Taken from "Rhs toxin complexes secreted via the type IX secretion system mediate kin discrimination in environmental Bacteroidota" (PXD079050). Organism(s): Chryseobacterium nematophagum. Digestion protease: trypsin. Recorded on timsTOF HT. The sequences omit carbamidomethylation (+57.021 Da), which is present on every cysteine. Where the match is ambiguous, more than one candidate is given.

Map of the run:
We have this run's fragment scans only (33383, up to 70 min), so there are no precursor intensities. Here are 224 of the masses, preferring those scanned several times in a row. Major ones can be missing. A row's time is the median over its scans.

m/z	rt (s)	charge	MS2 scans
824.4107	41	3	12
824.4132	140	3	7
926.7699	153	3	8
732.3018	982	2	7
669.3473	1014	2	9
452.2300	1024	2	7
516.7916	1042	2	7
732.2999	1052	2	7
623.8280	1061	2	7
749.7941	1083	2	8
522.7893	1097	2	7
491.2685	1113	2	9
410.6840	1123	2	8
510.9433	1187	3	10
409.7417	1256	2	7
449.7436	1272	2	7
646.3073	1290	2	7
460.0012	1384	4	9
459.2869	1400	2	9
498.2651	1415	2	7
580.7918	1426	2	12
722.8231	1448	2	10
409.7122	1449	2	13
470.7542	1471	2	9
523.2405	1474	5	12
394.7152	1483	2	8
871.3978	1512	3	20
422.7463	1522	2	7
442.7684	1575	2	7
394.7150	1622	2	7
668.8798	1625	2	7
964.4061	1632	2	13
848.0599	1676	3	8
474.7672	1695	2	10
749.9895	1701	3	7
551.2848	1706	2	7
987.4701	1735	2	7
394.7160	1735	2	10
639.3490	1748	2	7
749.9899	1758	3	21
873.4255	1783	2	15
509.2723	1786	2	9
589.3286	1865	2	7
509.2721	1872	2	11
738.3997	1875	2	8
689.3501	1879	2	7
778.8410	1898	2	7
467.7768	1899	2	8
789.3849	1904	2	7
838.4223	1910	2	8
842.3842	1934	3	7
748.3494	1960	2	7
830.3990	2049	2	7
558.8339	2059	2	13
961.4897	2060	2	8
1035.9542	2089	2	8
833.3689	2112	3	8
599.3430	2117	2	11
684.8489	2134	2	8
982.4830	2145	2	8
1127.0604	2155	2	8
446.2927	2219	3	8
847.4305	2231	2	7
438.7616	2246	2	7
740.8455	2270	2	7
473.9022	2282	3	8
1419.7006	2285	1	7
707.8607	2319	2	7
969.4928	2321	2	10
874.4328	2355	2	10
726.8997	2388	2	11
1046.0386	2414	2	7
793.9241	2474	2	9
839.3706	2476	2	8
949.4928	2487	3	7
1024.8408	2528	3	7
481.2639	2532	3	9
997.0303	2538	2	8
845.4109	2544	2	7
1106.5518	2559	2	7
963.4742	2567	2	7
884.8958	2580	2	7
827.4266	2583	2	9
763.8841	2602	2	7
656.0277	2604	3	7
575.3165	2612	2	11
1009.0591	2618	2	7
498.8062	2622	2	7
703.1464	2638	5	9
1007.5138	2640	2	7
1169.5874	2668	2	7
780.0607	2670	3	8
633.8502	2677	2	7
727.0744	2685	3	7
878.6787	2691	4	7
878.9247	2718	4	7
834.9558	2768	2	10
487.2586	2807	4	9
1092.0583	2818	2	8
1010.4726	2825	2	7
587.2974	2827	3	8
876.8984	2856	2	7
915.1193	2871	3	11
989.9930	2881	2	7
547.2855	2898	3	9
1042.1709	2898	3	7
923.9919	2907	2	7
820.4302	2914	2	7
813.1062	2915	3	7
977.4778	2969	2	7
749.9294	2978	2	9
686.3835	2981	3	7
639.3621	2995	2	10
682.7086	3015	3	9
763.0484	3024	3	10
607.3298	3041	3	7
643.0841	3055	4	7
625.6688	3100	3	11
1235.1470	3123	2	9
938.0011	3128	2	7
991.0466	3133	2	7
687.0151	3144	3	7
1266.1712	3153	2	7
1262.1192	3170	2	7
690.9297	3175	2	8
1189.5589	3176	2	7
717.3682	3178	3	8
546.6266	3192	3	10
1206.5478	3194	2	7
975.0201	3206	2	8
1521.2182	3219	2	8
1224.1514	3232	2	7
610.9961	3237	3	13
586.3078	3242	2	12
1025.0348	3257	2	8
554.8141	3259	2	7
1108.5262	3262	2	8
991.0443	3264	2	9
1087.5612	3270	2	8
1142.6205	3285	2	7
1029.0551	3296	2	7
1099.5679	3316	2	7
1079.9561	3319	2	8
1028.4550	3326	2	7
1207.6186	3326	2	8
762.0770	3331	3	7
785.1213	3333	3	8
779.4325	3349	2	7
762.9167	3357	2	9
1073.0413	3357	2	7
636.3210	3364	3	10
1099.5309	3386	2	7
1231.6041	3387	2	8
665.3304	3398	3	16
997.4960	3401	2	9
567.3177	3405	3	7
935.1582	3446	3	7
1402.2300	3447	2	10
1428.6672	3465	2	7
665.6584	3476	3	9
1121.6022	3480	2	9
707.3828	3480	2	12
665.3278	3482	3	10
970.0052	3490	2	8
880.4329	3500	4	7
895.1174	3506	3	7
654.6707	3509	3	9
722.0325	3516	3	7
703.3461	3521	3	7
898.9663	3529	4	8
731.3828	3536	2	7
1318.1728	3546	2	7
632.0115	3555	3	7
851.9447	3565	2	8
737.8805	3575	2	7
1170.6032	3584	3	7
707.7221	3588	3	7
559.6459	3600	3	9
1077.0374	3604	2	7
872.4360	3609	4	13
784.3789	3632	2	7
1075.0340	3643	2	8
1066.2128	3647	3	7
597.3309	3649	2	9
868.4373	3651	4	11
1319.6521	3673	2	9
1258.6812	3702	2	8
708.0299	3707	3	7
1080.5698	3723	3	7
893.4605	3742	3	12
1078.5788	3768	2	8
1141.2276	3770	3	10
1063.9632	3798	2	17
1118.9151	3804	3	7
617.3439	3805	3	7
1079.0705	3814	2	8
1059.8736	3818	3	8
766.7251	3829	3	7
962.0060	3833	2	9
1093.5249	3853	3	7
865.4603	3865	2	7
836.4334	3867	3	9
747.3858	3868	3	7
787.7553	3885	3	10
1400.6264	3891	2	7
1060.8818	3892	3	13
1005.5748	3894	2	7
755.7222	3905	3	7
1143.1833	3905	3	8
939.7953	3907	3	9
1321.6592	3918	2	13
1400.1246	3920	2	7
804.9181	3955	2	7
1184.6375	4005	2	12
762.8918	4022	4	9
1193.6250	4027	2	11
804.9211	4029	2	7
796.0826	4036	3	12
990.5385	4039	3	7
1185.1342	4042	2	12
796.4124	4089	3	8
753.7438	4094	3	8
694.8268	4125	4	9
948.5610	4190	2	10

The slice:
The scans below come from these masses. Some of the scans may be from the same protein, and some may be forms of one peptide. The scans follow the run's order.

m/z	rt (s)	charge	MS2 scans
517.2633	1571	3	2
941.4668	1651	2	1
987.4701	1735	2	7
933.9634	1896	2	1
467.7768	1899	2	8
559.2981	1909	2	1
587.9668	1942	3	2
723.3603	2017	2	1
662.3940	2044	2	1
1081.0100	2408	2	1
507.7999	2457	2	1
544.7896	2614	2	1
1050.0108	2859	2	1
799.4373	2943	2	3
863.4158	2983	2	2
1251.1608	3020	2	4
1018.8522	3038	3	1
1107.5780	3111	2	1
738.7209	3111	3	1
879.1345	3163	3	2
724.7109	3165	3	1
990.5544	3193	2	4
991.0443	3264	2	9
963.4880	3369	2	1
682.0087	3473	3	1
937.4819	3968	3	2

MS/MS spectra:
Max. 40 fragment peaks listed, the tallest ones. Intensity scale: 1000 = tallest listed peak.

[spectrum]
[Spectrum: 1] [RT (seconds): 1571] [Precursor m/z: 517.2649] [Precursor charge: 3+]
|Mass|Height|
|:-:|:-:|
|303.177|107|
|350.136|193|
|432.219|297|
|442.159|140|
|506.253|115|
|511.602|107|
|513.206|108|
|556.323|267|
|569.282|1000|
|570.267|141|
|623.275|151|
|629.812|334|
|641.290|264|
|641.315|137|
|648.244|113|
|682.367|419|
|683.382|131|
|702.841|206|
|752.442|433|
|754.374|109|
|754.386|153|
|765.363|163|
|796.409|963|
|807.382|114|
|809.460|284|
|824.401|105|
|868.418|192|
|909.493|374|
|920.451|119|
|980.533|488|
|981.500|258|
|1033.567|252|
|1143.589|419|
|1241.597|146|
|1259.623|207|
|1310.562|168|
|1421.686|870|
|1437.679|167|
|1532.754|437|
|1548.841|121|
Ions assigned: y2 +QR = 303.177, y3 +E = 432.219, y4 +H = 569.282, y5 +L = 682.367, y6 +N = 796.409, y7 +L = 909.493, y8 +A = 980.533, y9 +Y = 1143.589, y10^2+ +D = 629.812, y11 +Y = 1421.686, b4 = 570.267, b5 +A = 641.290, b6 +L = 754.374, b7 +N = 868.418, b8 +L = 981.500, y10-NH3 = 1241.597, y11-NH3^2+ = 702.841, b5-H2O = 623.275, internal DYA = 350.136, internal YDY = 442.159
Assignment: KYDYALNLHEQR - 99%
Source protein: Peptidase M14 (D1632_11785, A0A3M7L9T9)

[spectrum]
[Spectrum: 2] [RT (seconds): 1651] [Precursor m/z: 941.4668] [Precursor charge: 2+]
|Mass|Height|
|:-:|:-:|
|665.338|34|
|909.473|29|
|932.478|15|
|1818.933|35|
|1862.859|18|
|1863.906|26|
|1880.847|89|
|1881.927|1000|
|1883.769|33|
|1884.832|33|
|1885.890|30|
Ions assigned: b7 = 665.338, parent-CH4SO^2+ = 909.473, parent-H2O^2+ = 932.478, parent = 1881.927
Assignment: HAGTVQAPTAEM[Oxidation]ALQNAR - 60%
Source protein: 1,2-phenylacetyl-CoA epoxidase subunit B (D1631_00805, A0A3M7TC76), if the peptide is right

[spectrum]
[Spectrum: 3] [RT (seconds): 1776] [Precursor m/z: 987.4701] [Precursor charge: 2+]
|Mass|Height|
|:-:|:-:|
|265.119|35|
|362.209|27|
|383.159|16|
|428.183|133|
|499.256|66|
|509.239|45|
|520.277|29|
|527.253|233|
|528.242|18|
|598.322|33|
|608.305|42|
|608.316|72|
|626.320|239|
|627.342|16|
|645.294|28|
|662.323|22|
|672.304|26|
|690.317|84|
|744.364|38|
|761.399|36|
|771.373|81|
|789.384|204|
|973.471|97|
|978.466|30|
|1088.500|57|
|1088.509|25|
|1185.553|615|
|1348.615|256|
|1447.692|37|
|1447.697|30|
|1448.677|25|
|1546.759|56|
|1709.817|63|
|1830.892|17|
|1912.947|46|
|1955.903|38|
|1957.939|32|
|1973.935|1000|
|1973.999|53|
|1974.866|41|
Ions assigned: nothing assigned
Assignment: unknown

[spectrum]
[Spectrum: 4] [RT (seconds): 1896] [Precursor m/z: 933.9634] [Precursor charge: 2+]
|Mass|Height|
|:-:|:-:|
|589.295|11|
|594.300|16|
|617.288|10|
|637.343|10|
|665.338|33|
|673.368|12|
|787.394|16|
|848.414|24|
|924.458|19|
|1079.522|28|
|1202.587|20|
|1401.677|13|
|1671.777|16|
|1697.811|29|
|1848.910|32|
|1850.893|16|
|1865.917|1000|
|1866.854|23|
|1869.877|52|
Ions assigned: y6 = 673.368, y11 = 1202.587, y13 +QA = 1401.677, b6 = 594.300, b7 +A = 665.338, a7 = 637.343
Assignment: HAGTVQAPTAEMALQ[Deamidated]NAR - 35%; else HAGTVQAPTAEMALQN[Deamidated]AR - 20%
Positional isomers that this scan does not fully resolve.
Source protein: 1,2-phenylacetyl-CoA epoxidase subunit B (D1631_00805, A0A3M7TC76), if the peptide is right

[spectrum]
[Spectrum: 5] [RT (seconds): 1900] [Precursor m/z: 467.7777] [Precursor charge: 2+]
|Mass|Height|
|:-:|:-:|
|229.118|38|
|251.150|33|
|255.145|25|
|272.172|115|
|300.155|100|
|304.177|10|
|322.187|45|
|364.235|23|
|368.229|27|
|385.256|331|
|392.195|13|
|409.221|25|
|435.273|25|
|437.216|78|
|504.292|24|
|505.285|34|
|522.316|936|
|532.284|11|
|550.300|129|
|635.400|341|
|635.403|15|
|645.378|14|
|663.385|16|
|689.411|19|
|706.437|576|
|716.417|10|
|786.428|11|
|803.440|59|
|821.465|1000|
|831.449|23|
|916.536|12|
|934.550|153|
Ions assigned: nothing assigned
Assignment: no peptide assigned

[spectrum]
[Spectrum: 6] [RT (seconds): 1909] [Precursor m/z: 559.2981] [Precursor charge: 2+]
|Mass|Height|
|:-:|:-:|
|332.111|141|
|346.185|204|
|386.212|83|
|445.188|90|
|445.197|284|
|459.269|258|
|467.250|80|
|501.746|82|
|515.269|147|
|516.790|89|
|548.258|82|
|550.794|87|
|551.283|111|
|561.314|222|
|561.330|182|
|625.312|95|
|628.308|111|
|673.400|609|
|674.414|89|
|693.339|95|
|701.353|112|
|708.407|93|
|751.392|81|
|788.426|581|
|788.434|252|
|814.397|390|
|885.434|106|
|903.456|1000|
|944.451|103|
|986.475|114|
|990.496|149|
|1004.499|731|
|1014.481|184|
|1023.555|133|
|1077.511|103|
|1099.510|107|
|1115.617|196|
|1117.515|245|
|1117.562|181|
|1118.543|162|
Ions assigned: y3 +GNR = 346.185, y4 +L = 459.269, y6 +LT = 673.400, y7 +D = 788.426, y8 +D = 903.456, y9 +T = 1004.499, b4 = 445.197, y8-H2O = 885.434, y9-H2O = 986.475, parent-NH3^2+ = 550.794, internal TDD = 332.111
Assignment: LTDDLTLGNR - 99%
Source protein: SusC/RagA family TonB-linked outer membrane protein (D1632_03595, A0A3M7LG26)

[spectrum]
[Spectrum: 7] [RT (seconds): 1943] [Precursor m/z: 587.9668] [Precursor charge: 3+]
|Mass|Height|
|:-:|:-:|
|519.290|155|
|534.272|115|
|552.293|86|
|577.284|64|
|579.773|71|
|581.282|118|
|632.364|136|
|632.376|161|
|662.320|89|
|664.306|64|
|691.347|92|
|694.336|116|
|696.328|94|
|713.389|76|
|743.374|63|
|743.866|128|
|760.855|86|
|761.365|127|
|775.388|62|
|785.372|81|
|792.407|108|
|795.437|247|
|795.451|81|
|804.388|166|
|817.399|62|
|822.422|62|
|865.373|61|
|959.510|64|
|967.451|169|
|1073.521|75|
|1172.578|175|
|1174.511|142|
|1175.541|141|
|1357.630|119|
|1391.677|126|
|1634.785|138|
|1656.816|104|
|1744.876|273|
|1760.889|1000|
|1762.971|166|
Ions assigned: y4 = 519.290, y5 +I = 632.376, y6 +Y = 795.437, y8 +DY = 1073.521, y11 +GNF = 1391.677, y11^2+ = 696.328, y12^2+ +E = 760.855, y13^2+ +L = 817.399, b7 = 804.388, b8 +Y = 967.451, b12^2+ = 743.866, b13-H2O^2+ = 785.372
Assignment: KLEGNFDYYIKDTR - 99%
Source protein: SusC/RagA family TonB-linked outer membrane protein (D1632_03595, A0A3M7LG26)

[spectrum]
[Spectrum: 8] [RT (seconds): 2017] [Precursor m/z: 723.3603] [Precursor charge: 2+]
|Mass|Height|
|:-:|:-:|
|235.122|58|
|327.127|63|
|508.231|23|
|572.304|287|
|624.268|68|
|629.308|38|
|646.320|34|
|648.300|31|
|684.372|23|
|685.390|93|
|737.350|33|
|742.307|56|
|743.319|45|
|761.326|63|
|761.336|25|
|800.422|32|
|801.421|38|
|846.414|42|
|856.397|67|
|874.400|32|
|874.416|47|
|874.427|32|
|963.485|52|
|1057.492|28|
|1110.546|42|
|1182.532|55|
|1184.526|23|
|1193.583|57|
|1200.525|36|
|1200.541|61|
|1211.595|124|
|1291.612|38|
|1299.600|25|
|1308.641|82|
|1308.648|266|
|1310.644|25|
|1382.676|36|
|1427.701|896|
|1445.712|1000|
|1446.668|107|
Ions assigned: y5 = 572.304, y6 +I = 685.390, y7 +D = 800.422, y8 +Y = 963.485, y9 +F = 1110.546, y10 +T = 1211.595, y11 +P = 1308.648, b2 +HP = 235.122, b6 = 761.326, b7 +I = 874.416, b10 +PND = 1200.525, b11 +V = 1299.600, y10-H2O = 1193.583, y11-NH3 = 1291.612, y11-NH3^2+ = 646.320, b6-H2O = 743.319, b7-H2O = 856.397, b10-H2O = 1182.532, a7 = 846.414, parent = 1445.712, internal PTFYD = 624.268, internal PTFYDI = 737.350
Assignment: HPTFYDIPNDVK - 99%
Source protein: 1,2-phenylacetyl-CoA epoxidase subunit B (D1631_00805, A0A3M7TC76)

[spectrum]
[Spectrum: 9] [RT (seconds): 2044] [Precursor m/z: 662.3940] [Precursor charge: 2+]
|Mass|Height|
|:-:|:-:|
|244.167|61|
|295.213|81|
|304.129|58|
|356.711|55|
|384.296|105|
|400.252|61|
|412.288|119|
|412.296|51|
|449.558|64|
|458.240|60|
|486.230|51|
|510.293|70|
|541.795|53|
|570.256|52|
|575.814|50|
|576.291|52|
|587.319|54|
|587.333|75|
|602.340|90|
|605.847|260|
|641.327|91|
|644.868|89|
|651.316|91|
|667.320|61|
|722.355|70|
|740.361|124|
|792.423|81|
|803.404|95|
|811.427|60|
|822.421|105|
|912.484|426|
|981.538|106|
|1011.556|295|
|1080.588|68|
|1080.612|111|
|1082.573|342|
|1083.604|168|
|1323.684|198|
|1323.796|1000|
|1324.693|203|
Ions assigned: y2 +PK = 244.167, y7 = 811.427, y8 +T = 912.484, y9 +V = 1011.556, y10 +A = 1082.573, y10^2+ = 541.795, y11^2+ +K = 605.847, b4 = 412.296, b9 = 981.538, b10 +V = 1080.612, b3-H2O = 295.213, a4 = 384.296
Assignment: LKAVTFGYTVPK - 99%
Source protein: SusC/RagA family TonB-linked outer membrane protein (D1632_03595, A0A3M7LG26)

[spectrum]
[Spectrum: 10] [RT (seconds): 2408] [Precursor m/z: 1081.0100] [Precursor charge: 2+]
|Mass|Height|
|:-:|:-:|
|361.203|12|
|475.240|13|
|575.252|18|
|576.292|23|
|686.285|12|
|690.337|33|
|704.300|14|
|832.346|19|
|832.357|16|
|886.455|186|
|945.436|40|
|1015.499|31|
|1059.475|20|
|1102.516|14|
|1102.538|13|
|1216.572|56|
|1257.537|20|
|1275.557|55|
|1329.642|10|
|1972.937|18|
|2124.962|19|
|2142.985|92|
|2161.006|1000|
Ions assigned: y2 +WR = 361.203, y3 +N = 475.240, y4 +T = 576.292, y5 +N = 690.337, y7 +PV = 886.455, y8 +E = 1015.499, y9 +S = 1102.538, y10 +N = 1216.572, y11 +I = 1329.642, y17 = 1972.937, b6 = 575.252, b7 +E = 704.300, b8 +Q = 832.346, b9 +I = 945.436, b10 +N = 1059.475, b12 +SE = 1275.557, b7-H2O = 686.285, b12-H2O = 1257.537, parent = 2161.006
Assignment: GMGLTDEQINSEPVNTNWR - 99%
Source protein: SusC/RagA family TonB-linked outer membrane protein (D1632_03595, A0A3M7LG26)

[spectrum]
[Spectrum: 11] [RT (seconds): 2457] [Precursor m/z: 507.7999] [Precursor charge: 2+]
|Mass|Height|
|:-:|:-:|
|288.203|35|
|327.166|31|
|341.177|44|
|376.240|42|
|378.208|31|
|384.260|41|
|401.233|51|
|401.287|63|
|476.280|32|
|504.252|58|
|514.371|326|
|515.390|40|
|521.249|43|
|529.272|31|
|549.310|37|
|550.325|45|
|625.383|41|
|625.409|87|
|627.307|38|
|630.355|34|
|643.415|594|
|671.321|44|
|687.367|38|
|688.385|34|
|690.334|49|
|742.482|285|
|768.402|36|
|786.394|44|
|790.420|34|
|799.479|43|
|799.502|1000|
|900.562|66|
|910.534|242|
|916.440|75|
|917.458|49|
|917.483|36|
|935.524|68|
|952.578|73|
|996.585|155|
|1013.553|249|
Ions assigned: y2 +LR = 288.203, y3 +L = 401.287, y4 +L = 514.371, y5 +E = 643.415, y6 +V = 742.482, y7 +G = 799.502, y3-NH3 = 384.260, y5-H2O = 625.409
Assignment: NTGVELLLR - 99%
Source protein: SusC/RagA family TonB-linked outer membrane protein (D1632_03595, A0A3M7LG26)

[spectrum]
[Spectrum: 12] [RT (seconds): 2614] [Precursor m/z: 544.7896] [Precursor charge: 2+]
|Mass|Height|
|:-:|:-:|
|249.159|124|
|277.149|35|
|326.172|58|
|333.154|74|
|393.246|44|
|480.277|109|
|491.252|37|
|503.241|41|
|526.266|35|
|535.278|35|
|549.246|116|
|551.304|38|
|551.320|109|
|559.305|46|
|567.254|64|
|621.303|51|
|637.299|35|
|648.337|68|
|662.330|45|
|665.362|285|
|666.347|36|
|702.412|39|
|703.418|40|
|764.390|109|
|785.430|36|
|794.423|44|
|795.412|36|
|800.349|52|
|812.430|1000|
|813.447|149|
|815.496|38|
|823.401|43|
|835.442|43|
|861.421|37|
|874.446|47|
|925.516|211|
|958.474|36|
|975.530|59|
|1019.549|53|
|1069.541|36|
Ions assigned: y3 +FVK = 393.246, y4 +S = 480.277, y5 +A = 551.320, y6 +N = 665.362, y7 +F = 812.430, y8 +L = 925.516, y6-NH3 = 648.337, y7-H2O = 794.423, y7-NH3 = 795.412, a2 = 249.159, internal FNA = 333.154
Assignment: YLFNASFVK - 90%
Source protein: SusC/RagA family TonB-linked outer membrane protein (D1632_03595, A0A3M7LG26)

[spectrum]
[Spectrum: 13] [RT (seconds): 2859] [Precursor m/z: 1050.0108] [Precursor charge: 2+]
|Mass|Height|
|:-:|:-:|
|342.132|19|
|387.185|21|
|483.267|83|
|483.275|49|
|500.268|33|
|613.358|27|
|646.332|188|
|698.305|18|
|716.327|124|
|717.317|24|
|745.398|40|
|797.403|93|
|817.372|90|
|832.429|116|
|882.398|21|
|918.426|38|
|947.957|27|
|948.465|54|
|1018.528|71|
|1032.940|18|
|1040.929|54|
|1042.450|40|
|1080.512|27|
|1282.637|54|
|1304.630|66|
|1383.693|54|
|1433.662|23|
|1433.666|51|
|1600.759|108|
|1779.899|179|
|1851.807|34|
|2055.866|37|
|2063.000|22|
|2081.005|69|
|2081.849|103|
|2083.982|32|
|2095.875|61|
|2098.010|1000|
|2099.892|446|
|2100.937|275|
Ions assigned: y4 = 483.267, y5 +Y = 646.332, y6 +V = 745.398, y7 +S = 832.429, y9 +SV = 1018.528, y11 +TY = 1282.637, y12 +T = 1383.693, y16 = 1779.899, y17^2+ +D = 947.957, b7 = 716.327, b8 +T = 817.372, b9 +T = 918.426, b7-H2O = 698.305, y17^2+ M+1 = 948.465
Assignment: GFDPEGLTTYSVSVYPNPR - 99%
Source protein: SusC/RagA family TonB-linked outer membrane protein (D1632_03595, A0A3M7LG26)

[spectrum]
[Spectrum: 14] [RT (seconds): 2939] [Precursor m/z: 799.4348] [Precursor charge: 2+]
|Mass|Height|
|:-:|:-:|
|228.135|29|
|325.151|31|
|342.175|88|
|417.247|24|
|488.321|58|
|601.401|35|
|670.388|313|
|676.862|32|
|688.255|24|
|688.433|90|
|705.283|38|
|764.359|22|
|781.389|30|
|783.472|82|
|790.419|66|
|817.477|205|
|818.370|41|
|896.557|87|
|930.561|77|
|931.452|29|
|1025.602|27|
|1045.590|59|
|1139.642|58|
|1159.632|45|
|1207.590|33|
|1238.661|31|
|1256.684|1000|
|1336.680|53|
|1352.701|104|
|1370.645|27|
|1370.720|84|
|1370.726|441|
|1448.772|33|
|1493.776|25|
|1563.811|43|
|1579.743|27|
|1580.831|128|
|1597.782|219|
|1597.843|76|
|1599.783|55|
Ions assigned: y4 = 488.321, y5 +I = 601.401, y6 +S = 688.433, y7 +E = 817.477, y8 +I = 930.561, y9 +D = 1045.590, y10 +N = 1159.632, y11 +P = 1256.684, y12 +N = 1370.726, b2 +NL = 228.135, b3 +N = 342.175, b7 = 781.389, y11-H2O = 1238.661, y12-H2O = 1352.701, y12-H2O^2+ = 676.862, b3-NH3 = 325.151, b7-NH3 = 764.359, parent-H2O^2+ = 790.419
Assignment: NLNPNDIESISILR - 99%
Source protein: SusC/RagA family TonB-linked outer membrane protein (D1632_03595, A0A3M7LG26)

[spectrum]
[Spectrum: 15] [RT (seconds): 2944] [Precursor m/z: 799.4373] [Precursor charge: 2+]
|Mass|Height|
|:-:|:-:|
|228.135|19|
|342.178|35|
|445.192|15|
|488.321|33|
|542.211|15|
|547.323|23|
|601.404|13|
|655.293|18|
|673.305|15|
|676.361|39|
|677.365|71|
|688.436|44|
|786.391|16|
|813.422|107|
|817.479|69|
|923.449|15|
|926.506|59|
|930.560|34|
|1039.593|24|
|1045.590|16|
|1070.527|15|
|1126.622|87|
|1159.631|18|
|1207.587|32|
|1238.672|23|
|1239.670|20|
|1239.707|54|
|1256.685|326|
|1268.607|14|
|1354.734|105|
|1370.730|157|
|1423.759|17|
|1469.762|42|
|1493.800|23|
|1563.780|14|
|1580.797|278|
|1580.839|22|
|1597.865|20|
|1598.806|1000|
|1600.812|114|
Same precursor as scan 14 and at about the same time. Recurring here: that scan's y5, y6, y7, y8, y9, y10, y11 and y12.
Ions assigned: y4 = 488.321, y5 +I = 601.404, y6 +S = 688.436, y7 +E = 817.479, y8 +I = 930.560, y9 +D = 1045.590, y10 +N = 1159.631, y11 +P = 1256.685, y12 +N = 1370.730, b2 +NL = 228.135, b3 +N = 342.178, y11-H2O = 1238.672, y11-NH3 = 1239.670, parent = 1597.865, internal DIES = 445.192
Assignment: NLNPNDIESISILR - 99%
Source protein: SusC/RagA family TonB-linked outer membrane protein (D1632_03595, A0A3M7LG26)

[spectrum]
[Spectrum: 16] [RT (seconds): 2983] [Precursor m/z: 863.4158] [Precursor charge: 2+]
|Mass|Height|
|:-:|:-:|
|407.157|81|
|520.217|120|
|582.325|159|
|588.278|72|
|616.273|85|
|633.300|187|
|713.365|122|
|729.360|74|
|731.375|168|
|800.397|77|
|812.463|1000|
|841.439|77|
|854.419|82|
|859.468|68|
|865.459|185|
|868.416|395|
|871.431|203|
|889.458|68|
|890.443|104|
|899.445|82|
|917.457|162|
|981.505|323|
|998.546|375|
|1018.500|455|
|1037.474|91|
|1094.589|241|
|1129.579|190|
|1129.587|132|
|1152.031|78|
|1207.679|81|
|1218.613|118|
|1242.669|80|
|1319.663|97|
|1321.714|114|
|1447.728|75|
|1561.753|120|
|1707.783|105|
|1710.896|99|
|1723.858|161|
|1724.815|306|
Ions assigned: y7 = 800.397, y8 +A = 871.431, y9 +F = 1018.500, y11 +SI = 1218.613, y12 +T = 1319.663, y13 +Q = 1447.728, b3 +YDQ = 407.157
Assignment: YDQTSIFANAFASYK - 90%
Source protein: SusC/RagA family TonB-linked outer membrane protein (D1632_03595, A0A3M7LG26)
Probably co-isolated: NQYNILLSYTNDIR (2+, m/z 863.95): b4 = 520.217, b5 = 633.300, b7 = 859.468, y7 = 868.416, y8 = 981.505, y9 = 1094.589, y11 = 1321.714

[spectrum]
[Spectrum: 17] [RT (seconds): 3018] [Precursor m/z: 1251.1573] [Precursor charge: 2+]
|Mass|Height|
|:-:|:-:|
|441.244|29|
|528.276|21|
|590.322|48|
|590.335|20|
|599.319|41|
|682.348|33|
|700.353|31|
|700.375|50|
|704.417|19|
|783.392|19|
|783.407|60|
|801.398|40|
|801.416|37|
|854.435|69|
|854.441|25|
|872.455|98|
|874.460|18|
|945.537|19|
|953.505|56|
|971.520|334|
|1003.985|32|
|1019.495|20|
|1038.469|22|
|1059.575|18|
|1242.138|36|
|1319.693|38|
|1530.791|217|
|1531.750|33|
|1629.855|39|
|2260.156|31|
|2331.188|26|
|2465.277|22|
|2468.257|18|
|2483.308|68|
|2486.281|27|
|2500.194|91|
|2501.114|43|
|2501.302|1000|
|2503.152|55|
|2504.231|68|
Ions assigned: y5 = 590.322, y8 +LEI = 945.537, y10 +GG = 1059.575, y12 +PY = 1319.693, y14 +PN = 1530.791, y15 +V = 1629.855, y22 = 2260.156, y23 +A = 2331.188, b5 = 441.244, b6 +S = 528.276, b7 +A = 599.319, b8 +T = 700.353, b9 +T = 801.416, b10 +A = 872.455, b11 +V = 971.520, b8-H2O = 682.348, b9-H2O = 783.407, b10-H2O = 854.435, b11-H2O = 953.505, parent-H2O^2+ = 1242.138, parent = 2501.302
Assignment: AVAAQSATTAVPNPYGGLEILSNTR - 99%
Source protein: SusC/RagA family TonB-linked outer membrane protein (D1632_03595, A0A3M7LG26)

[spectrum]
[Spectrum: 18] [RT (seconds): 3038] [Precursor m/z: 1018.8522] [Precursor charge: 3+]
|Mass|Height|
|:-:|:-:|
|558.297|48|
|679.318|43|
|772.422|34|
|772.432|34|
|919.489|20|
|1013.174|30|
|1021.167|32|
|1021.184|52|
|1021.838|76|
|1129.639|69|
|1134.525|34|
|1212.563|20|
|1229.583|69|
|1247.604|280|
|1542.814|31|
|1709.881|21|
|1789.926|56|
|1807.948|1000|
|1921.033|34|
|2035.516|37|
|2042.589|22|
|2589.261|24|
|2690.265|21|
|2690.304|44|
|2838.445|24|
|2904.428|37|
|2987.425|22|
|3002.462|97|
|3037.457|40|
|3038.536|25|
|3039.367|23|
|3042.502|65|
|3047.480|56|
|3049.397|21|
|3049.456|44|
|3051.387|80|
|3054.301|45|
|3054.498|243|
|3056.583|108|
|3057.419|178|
Ions assigned: y5 = 558.297, y7 +TL = 772.432, y10 +PIF = 1129.639, y14 = 1542.814, y17 +PPA = 1807.948, y18 +I = 1921.033, b11 = 1134.525, b12 +I = 1247.604, y17-H2O = 1789.926, b12-H2O = 1229.583, parent-NH3^3+ = 1013.174
Assignment: ASYGTQGNQNLIPPAQGNNPIFTLPNATR - 90%
Source protein: SusC/RagA family TonB-linked outer membrane protein (D1632_03595, A0A3M7LG26)

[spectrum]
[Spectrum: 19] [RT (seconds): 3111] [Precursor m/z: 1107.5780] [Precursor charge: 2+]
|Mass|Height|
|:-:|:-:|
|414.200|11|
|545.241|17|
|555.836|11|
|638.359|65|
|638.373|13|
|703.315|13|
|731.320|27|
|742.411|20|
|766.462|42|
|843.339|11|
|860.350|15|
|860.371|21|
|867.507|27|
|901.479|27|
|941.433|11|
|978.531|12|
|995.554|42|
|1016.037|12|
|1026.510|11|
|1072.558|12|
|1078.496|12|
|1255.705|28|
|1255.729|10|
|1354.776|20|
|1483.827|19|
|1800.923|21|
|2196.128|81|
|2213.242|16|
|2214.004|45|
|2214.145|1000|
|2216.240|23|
Ions assigned: y6 = 638.359, y7 +K = 766.462, y8 +T = 867.507, y9 +Q = 995.554, y11 +FI = 1255.705, y12 +V = 1354.776, y13 +E = 1483.827, y13^2+ = 742.411, y15 +MW = 1800.923, b4 = 414.200, b5 +M = 545.241, b6 +W = 731.320, b7 +E = 860.371, y9-NH3 = 978.531, b7-NH3 = 843.339, b8-H2O = 941.433, parent = 2214.145
Assignment: ANLDMWEVFIQTKPGLSHK - 99%
Source protein: 1,2-phenylacetyl-CoA epoxidase subunit B (D1631_00805, A0A3M7TC76)

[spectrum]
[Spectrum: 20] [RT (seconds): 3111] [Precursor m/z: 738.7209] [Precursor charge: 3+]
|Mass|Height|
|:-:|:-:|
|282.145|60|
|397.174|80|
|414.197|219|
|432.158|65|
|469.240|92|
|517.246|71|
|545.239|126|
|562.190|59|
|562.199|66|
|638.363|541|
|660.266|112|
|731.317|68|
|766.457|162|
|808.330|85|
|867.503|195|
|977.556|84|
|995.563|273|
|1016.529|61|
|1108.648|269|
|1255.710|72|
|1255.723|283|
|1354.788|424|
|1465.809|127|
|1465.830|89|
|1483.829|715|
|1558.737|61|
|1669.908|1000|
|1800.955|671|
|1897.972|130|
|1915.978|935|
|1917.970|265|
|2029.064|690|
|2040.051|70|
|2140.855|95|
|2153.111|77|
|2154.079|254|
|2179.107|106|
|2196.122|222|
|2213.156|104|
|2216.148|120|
Same neutral mass as scan 19, at another charge and at about the same time. The peaks in common include that scan's y6, y7, y8, y9, y11, y12, y13 and y15.
Ions assigned: y6 = 638.363, y7 +K = 766.457, y8 +T = 867.503, y9 +Q = 995.563, y10 +I = 1108.648, y11 +F = 1255.710, y12 +V = 1354.788, y13 +E = 1483.829, y14 +W = 1669.908, y15 +M = 1800.955, y16 +D = 1915.978, y17 +L = 2029.064, b4 = 414.197, b5 +M = 545.239, b6 +W = 731.317, y9-H2O = 977.556, y13-H2O = 1465.809, y16-H2O = 1897.972, b3-NH3 = 282.145, b4-NH3 = 397.174, a5 = 517.246, internal DMWE = 562.199
Assignment: ANLDMWEVFIQTKPGLSHK - 99%
Source protein: 1,2-phenylacetyl-CoA epoxidase subunit B (D1631_00805, A0A3M7TC76)

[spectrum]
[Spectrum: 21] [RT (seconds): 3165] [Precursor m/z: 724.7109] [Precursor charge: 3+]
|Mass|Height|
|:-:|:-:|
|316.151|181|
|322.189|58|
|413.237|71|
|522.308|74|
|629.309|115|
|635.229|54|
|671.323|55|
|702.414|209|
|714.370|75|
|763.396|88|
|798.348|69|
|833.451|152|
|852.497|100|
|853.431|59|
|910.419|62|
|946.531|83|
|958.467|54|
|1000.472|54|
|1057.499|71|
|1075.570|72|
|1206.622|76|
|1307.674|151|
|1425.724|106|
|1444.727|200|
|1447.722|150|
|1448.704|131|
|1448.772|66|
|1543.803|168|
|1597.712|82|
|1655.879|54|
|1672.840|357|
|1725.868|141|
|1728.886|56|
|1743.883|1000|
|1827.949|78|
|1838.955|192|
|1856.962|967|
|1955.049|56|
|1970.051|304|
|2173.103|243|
Ions assigned: y6 = 702.414, y7 +M = 833.451, y8 +L = 946.531, y9 +E = 1075.570, y10 +M = 1206.622, y11 +T = 1307.674, y12 +H = 1444.727, y13 +V = 1543.803, y14 +E = 1672.840, y15 +A = 1743.883, y16 +L = 1856.962, y17 +I = 1970.051, b3 +SDI = 316.151, b6 +LAE = 629.309, y13-H2O^2+ = 763.396, y15-H2O = 1725.868, y16-H2O = 1838.955, internal DILA = 413.237
Assignment: SDILAEVHTMELMAQEVKK - 99%
Source protein: Alpha/beta hydrolase (D1631_17750, A0A3M7TJI9)

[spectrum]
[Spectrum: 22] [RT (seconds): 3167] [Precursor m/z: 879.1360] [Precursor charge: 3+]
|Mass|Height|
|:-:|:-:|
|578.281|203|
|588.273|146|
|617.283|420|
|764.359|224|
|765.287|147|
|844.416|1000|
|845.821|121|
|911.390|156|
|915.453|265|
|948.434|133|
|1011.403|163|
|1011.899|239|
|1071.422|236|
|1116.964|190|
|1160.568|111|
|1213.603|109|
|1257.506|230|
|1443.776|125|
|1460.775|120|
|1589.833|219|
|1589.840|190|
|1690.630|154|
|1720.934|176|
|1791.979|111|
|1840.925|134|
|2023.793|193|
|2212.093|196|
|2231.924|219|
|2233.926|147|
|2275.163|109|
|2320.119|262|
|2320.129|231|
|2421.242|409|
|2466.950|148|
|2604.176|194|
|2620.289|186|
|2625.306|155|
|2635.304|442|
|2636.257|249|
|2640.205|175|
Ions assigned: y7 = 844.416, y8 +A = 915.453, y22 = 2421.242, b14 = 1460.775, b16 +FL = 1720.934, b17 +A = 1791.979, b15-H2O = 1589.833
Assignment: TIFTTDGVRPATLSFLAPSENIER - 60%
Source protein: Peptidase M14 (D1632_11785, A0A3M7L9T9), if the peptide is right

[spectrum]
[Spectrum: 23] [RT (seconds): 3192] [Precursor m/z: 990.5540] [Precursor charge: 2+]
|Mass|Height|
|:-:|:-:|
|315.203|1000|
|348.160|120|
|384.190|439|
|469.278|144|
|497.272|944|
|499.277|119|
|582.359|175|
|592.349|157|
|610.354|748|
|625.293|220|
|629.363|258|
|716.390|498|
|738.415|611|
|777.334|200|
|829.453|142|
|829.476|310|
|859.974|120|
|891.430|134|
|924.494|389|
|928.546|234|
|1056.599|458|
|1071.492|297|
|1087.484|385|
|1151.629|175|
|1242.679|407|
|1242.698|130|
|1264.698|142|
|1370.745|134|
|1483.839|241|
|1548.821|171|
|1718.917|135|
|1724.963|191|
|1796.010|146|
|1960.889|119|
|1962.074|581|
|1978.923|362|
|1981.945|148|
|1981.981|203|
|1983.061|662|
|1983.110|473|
Ions assigned: y3 +PAK = 315.203, y6 +NTV = 629.363, y7 +S = 716.390, y8 +L = 829.476, y9 +V = 928.546, y10 +Q = 1056.599, y11 +W = 1242.679, y12 +Q = 1370.745, y13 +L = 1483.839, y15 +QI = 1724.963, y16 +A = 1796.010, b4 = 384.190, b5 +I = 497.272, b6 +L = 610.354, b7 +Q = 738.415, b8 +W = 924.494, b10 +QV = 1151.629, b11 +L = 1264.698, b6-H2O = 592.349, b14-H2O = 1548.821, a5 = 469.278, a6 = 582.359
Assignment: SPAQILQWQVLSNTVPAK - 99%
Source protein: Kappa-casein (CSN3, P02668, Bos taurus), a common contaminant

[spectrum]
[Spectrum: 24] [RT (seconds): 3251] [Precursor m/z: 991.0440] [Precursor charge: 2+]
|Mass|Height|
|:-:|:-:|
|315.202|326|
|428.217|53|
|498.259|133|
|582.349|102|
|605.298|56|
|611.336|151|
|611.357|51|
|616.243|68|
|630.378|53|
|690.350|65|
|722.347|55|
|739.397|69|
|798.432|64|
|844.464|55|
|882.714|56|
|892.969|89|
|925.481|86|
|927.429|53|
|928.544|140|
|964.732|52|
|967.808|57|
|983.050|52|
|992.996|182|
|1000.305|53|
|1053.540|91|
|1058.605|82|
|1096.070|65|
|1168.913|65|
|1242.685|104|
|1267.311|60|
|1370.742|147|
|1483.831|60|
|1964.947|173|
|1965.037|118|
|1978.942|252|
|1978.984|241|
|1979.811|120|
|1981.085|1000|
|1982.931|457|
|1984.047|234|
Compared with scan 23, the neutral mass is about 0.98 Da heavier. The peaks in common include that scan's y3, y9, y11, y12 and y13. Shifted by that mass: that scan's b5 to 498.259, b6 to 611.336, b7 to 739.397, b8 to 925.481.
Ions assigned: y3 +PAK = 315.202, y9 = 928.544, y11 +WQ = 1242.685, y12 +Q = 1370.742, y13 +L = 1483.831, b5 = 498.259, b6 +L = 611.336, b7 +Q = 739.397, b8 +W = 925.481, b9 +Q = 1053.540, y6-H2O = 611.357, parent = 1981.085
Assignment: SPAQ[Deamidated]ILQWQVLSNTVPAK - 85%
Source protein: Kappa-casein (CSN3, P02668, Bos taurus), a common contaminant

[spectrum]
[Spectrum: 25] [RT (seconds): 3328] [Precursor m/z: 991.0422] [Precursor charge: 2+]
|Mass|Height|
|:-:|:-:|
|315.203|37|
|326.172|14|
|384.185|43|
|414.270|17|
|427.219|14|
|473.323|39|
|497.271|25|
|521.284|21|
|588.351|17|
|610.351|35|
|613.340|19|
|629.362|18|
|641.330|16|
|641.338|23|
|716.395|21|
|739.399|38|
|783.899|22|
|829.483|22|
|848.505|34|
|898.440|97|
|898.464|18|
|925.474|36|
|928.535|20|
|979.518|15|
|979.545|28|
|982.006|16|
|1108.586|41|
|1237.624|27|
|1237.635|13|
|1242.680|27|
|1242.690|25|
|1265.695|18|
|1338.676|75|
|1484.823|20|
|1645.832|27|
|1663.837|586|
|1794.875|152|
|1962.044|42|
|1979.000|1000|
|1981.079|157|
Same precursor as scan 24. A modification may sit on another residue here, which would move the fragments between the two sites. Recurring here: scan 24's b7, b8, y3, y9 and y11.
Ions assigned: y3 +PAK = 315.203, y4 +V = 414.270, y6 +NT = 629.362, y7 +S = 716.395, y8 +L = 829.483, y9 +V = 928.535, y11 +WQ = 1242.680, y13 +LQ[Deamidated] = 1484.823, b4 = 384.185, b5 +I = 497.271, b6 +L = 610.351, b7 +Q[Deamidated] = 739.399, b8 +W = 925.474, b11 +QVL = 1265.695, y11-NH3^2+ = 613.340, parent = 1981.079
Assignment: SPAQILQ[Deamidated]WQVLSNTVPAK - 90%
Source protein: Kappa-casein (CSN3, P02668, Bos taurus), a common contaminant

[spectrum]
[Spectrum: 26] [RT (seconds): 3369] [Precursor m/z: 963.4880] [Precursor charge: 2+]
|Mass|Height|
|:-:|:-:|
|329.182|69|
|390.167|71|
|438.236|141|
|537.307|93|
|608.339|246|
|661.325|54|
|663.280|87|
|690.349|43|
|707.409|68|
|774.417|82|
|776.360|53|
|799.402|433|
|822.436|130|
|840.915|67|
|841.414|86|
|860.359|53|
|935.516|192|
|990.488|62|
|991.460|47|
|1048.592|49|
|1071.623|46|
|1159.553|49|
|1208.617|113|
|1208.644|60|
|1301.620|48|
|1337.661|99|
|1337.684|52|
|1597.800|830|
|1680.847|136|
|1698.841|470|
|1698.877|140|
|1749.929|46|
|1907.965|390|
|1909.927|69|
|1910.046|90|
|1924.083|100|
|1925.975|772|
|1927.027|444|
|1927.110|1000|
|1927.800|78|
Ions assigned: y3 +QYK = 438.236, y4 +V = 537.307, y5 +A = 608.339, y6 +V = 707.409, y7 +D = 822.436, y8 +L = 935.516, y9 +I = 1048.592, y10 +C = 1208.644, y11 +E = 1337.684, y13 +PY = 1597.800, y13^2+ = 799.402, y14 +T = 1698.841, b3 +LNT = 329.182, b8 = 991.460, y14-H2O = 1680.847, y14-H2O^2+ = 840.915, y14-NH3^2+ = 841.414, b7-H2O = 860.359, b11-NH3 = 1301.620, parent = 1925.975, internal PYE = 390.167, internal PYECI = 663.280
Assignment: LNTPYECILDVAVQYK - 99%
Source protein: Peptidase M14 (D1632_11785, A0A3M7L9T9)

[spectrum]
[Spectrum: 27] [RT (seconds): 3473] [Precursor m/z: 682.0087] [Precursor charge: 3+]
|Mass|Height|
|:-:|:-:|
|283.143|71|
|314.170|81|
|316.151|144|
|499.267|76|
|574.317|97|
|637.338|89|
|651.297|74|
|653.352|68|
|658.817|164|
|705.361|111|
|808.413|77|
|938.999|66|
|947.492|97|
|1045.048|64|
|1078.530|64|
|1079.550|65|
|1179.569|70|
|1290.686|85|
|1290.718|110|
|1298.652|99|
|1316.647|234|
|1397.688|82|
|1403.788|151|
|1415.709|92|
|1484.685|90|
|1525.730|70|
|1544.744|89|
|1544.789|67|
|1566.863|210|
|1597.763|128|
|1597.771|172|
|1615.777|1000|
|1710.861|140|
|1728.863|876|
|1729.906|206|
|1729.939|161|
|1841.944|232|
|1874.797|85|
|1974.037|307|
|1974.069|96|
Compared with scan 21, the neutral mass is about 128.11 Da lighter. Recurring here: scan 21's b3. Shifted by that mass: that scan's y6 to 574.317 (y5 here), y7 to 705.361 (y6 here), y10 to 1078.530 (y9 here), y11 to 1179.569 (y10 here), y12 to 1316.647 (y11 here).
Ions assigned: y5 = 574.317, y6 +M = 705.361, y8 +EL = 947.492, y9 +M = 1078.530, y10 +T = 1179.569, y11 +H = 1316.647, y11^2+ = 658.817, y12 +V = 1415.709, y13 +E = 1544.744, y14 +A = 1615.777, y15 +L = 1728.863, y16 +I = 1841.944, b3 +SDI = 316.151, y12-H2O = 1397.688, y14-H2O = 1597.771, y15-H2O = 1710.861, internal LAE = 314.170
Assignment: SDILAEVHTMELMAQEVK - 99%
Source protein: Alpha/beta hydrolase (D1631_17750, A0A3M7TJI9)

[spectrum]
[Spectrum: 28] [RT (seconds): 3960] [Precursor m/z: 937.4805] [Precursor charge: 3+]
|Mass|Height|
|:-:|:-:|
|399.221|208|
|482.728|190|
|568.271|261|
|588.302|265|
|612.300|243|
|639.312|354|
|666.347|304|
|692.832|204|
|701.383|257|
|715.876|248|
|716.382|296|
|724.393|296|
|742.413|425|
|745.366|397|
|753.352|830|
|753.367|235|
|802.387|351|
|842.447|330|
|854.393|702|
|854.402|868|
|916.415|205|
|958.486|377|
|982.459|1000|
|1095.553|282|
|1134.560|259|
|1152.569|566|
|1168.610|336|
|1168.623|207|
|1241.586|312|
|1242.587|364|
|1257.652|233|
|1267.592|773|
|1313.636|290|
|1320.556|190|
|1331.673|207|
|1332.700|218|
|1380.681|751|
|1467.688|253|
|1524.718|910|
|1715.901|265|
Ions assigned: y4 = 568.271, y5 +A = 639.312, y6 +N = 753.352, y7 +T = 854.402, y8 +Q = 982.459, y9 +L = 1095.553, y10 +G = 1152.569, y11 +D = 1267.592, y12 +I = 1380.681, b8 = 742.413, b10 +TD = 958.486, b12 +PL = 1168.623, b13 +Y = 1331.673, b17 = 1715.901, y8-H2O^2+ = 482.728, y10-H2O = 1134.560, b7-NH3 = 612.300, b8-H2O = 724.393, internal IDGL = 399.221
Assignment: GVSSLNALTDPLYVIDGLQTNATEYR - 99%
Source protein: SusC/RagA family TonB-linked outer membrane protein (D1632_03595, A0A3M7LG26)

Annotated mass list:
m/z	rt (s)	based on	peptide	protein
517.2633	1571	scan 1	KYDYALNLHEQR	Peptidase M14 (A0A3M7L9T9)
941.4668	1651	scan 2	HAGTVQAPTAEM[Oxidation]ALQNAR (uncertain)	1,2-phenylacetyl-CoA epoxidase subunit B (A0A3M7TC76), if the peptide is right
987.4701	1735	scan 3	no label	-
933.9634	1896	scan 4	HAGTVQAPTAEMALQ[Deamidated]NAR (only a guess)	1,2-phenylacetyl-CoA epoxidase subunit B (A0A3M7TC76), if the peptide is right
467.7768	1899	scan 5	no label	-
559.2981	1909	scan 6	LTDDLTLGNR	SusC/RagA family TonB-linked outer membrane protein (A0A3M7LG26)
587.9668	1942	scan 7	KLEGNFDYYIKDTR	SusC/RagA family TonB-linked outer membrane protein (A0A3M7LG26)
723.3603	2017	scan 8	HPTFYDIPNDVK	1,2-phenylacetyl-CoA epoxidase subunit B (A0A3M7TC76)
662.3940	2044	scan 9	LKAVTFGYTVPK	SusC/RagA family TonB-linked outer membrane protein (A0A3M7LG26)
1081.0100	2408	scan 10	GMGLTDEQINSEPVNTNWR	SusC/RagA family TonB-linked outer membrane protein (A0A3M7LG26)
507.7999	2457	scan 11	NTGVELLLR	SusC/RagA family TonB-linked outer membrane protein (A0A3M7LG26)
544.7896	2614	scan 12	YLFNASFVK	SusC/RagA family TonB-linked outer membrane protein (A0A3M7LG26)
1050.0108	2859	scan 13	GFDPEGLTTYSVSVYPNPR	SusC/RagA family TonB-linked outer membrane protein (A0A3M7LG26)
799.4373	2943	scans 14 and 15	NLNPNDIESISILR	SusC/RagA family TonB-linked outer membrane protein (A0A3M7LG26)
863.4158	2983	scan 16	YDQTSIFANAFASYK	SusC/RagA family TonB-linked outer membrane protein (A0A3M7LG26)
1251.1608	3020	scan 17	AVAAQSATTAVPNPYGGLEILSNTR	SusC/RagA family TonB-linked outer membrane protein (A0A3M7LG26)
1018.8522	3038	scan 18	ASYGTQGNQNLIPPAQGNNPIFTLPNATR	SusC/RagA family TonB-linked outer membrane protein (A0A3M7LG26)
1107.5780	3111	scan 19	ANLDMWEVFIQTKPGLSHK	1,2-phenylacetyl-CoA epoxidase subunit B (A0A3M7TC76)
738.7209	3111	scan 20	ANLDMWEVFIQTKPGLSHK	1,2-phenylacetyl-CoA epoxidase subunit B (A0A3M7TC76)
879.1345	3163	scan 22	TIFTTDGVRPATLSFLAPSENIER (uncertain)	Peptidase M14 (A0A3M7L9T9), if the peptide is right
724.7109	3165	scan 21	SDILAEVHTMELMAQEVKK	Alpha/beta hydrolase (A0A3M7TJI9)
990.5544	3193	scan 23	SPAQILQWQVLSNTVPAK	CSN3 of Bos taurus, a contaminant
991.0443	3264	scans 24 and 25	SPAQILQ[Deamidated]WQVLSNTVPAK	CSN3 of Bos taurus, a contaminant
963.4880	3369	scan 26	LNTPYECILDVAVQYK	Peptidase M14 (A0A3M7L9T9)
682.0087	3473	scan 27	SDILAEVHTMELMAQEVK	Alpha/beta hydrolase (A0A3M7TJI9)
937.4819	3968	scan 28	GVSSLNALTDPLYVIDGLQTNATEYR	SusC/RagA family TonB-linked outer membrane protein (A0A3M7LG26)

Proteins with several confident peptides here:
- Scans 1 and 26: 2 peptides of Peptidase M14 (D1632_11785, A0A3M7L9T9). These scans cover residues 146-157 and 297-312 of its 368 residues. Scan 22 may belong here too.
- Scans 6, 7, 9, 10, 11, 12, 13, 14, 15, 16, 17, 18 and 28: 12 peptides of SusC/RagA family TonB-linked outer membrane protein (D1632_03595, A0A3M7LG26). These scans cover residues 105-144, 212-230, 375-399, 422-446, 593-621, 667-680, 707-715, 886-906 and 934-952 of its 962 residues.
- Scans 8, 19 and 20: 2 peptides of 1,2-phenylacetyl-CoA epoxidase subunit B (D1631_00805, A0A3M7TC76). These scans cover residues 2-20 and 80-91 of its 93 residues. Scans 2 and 4 may belong here too.
- Scans 21 and 27: 2 peptides of Alpha/beta hydrolase (D1631_17750, A0A3M7TJI9). These scans cover residues 51-69 of its 260 residues.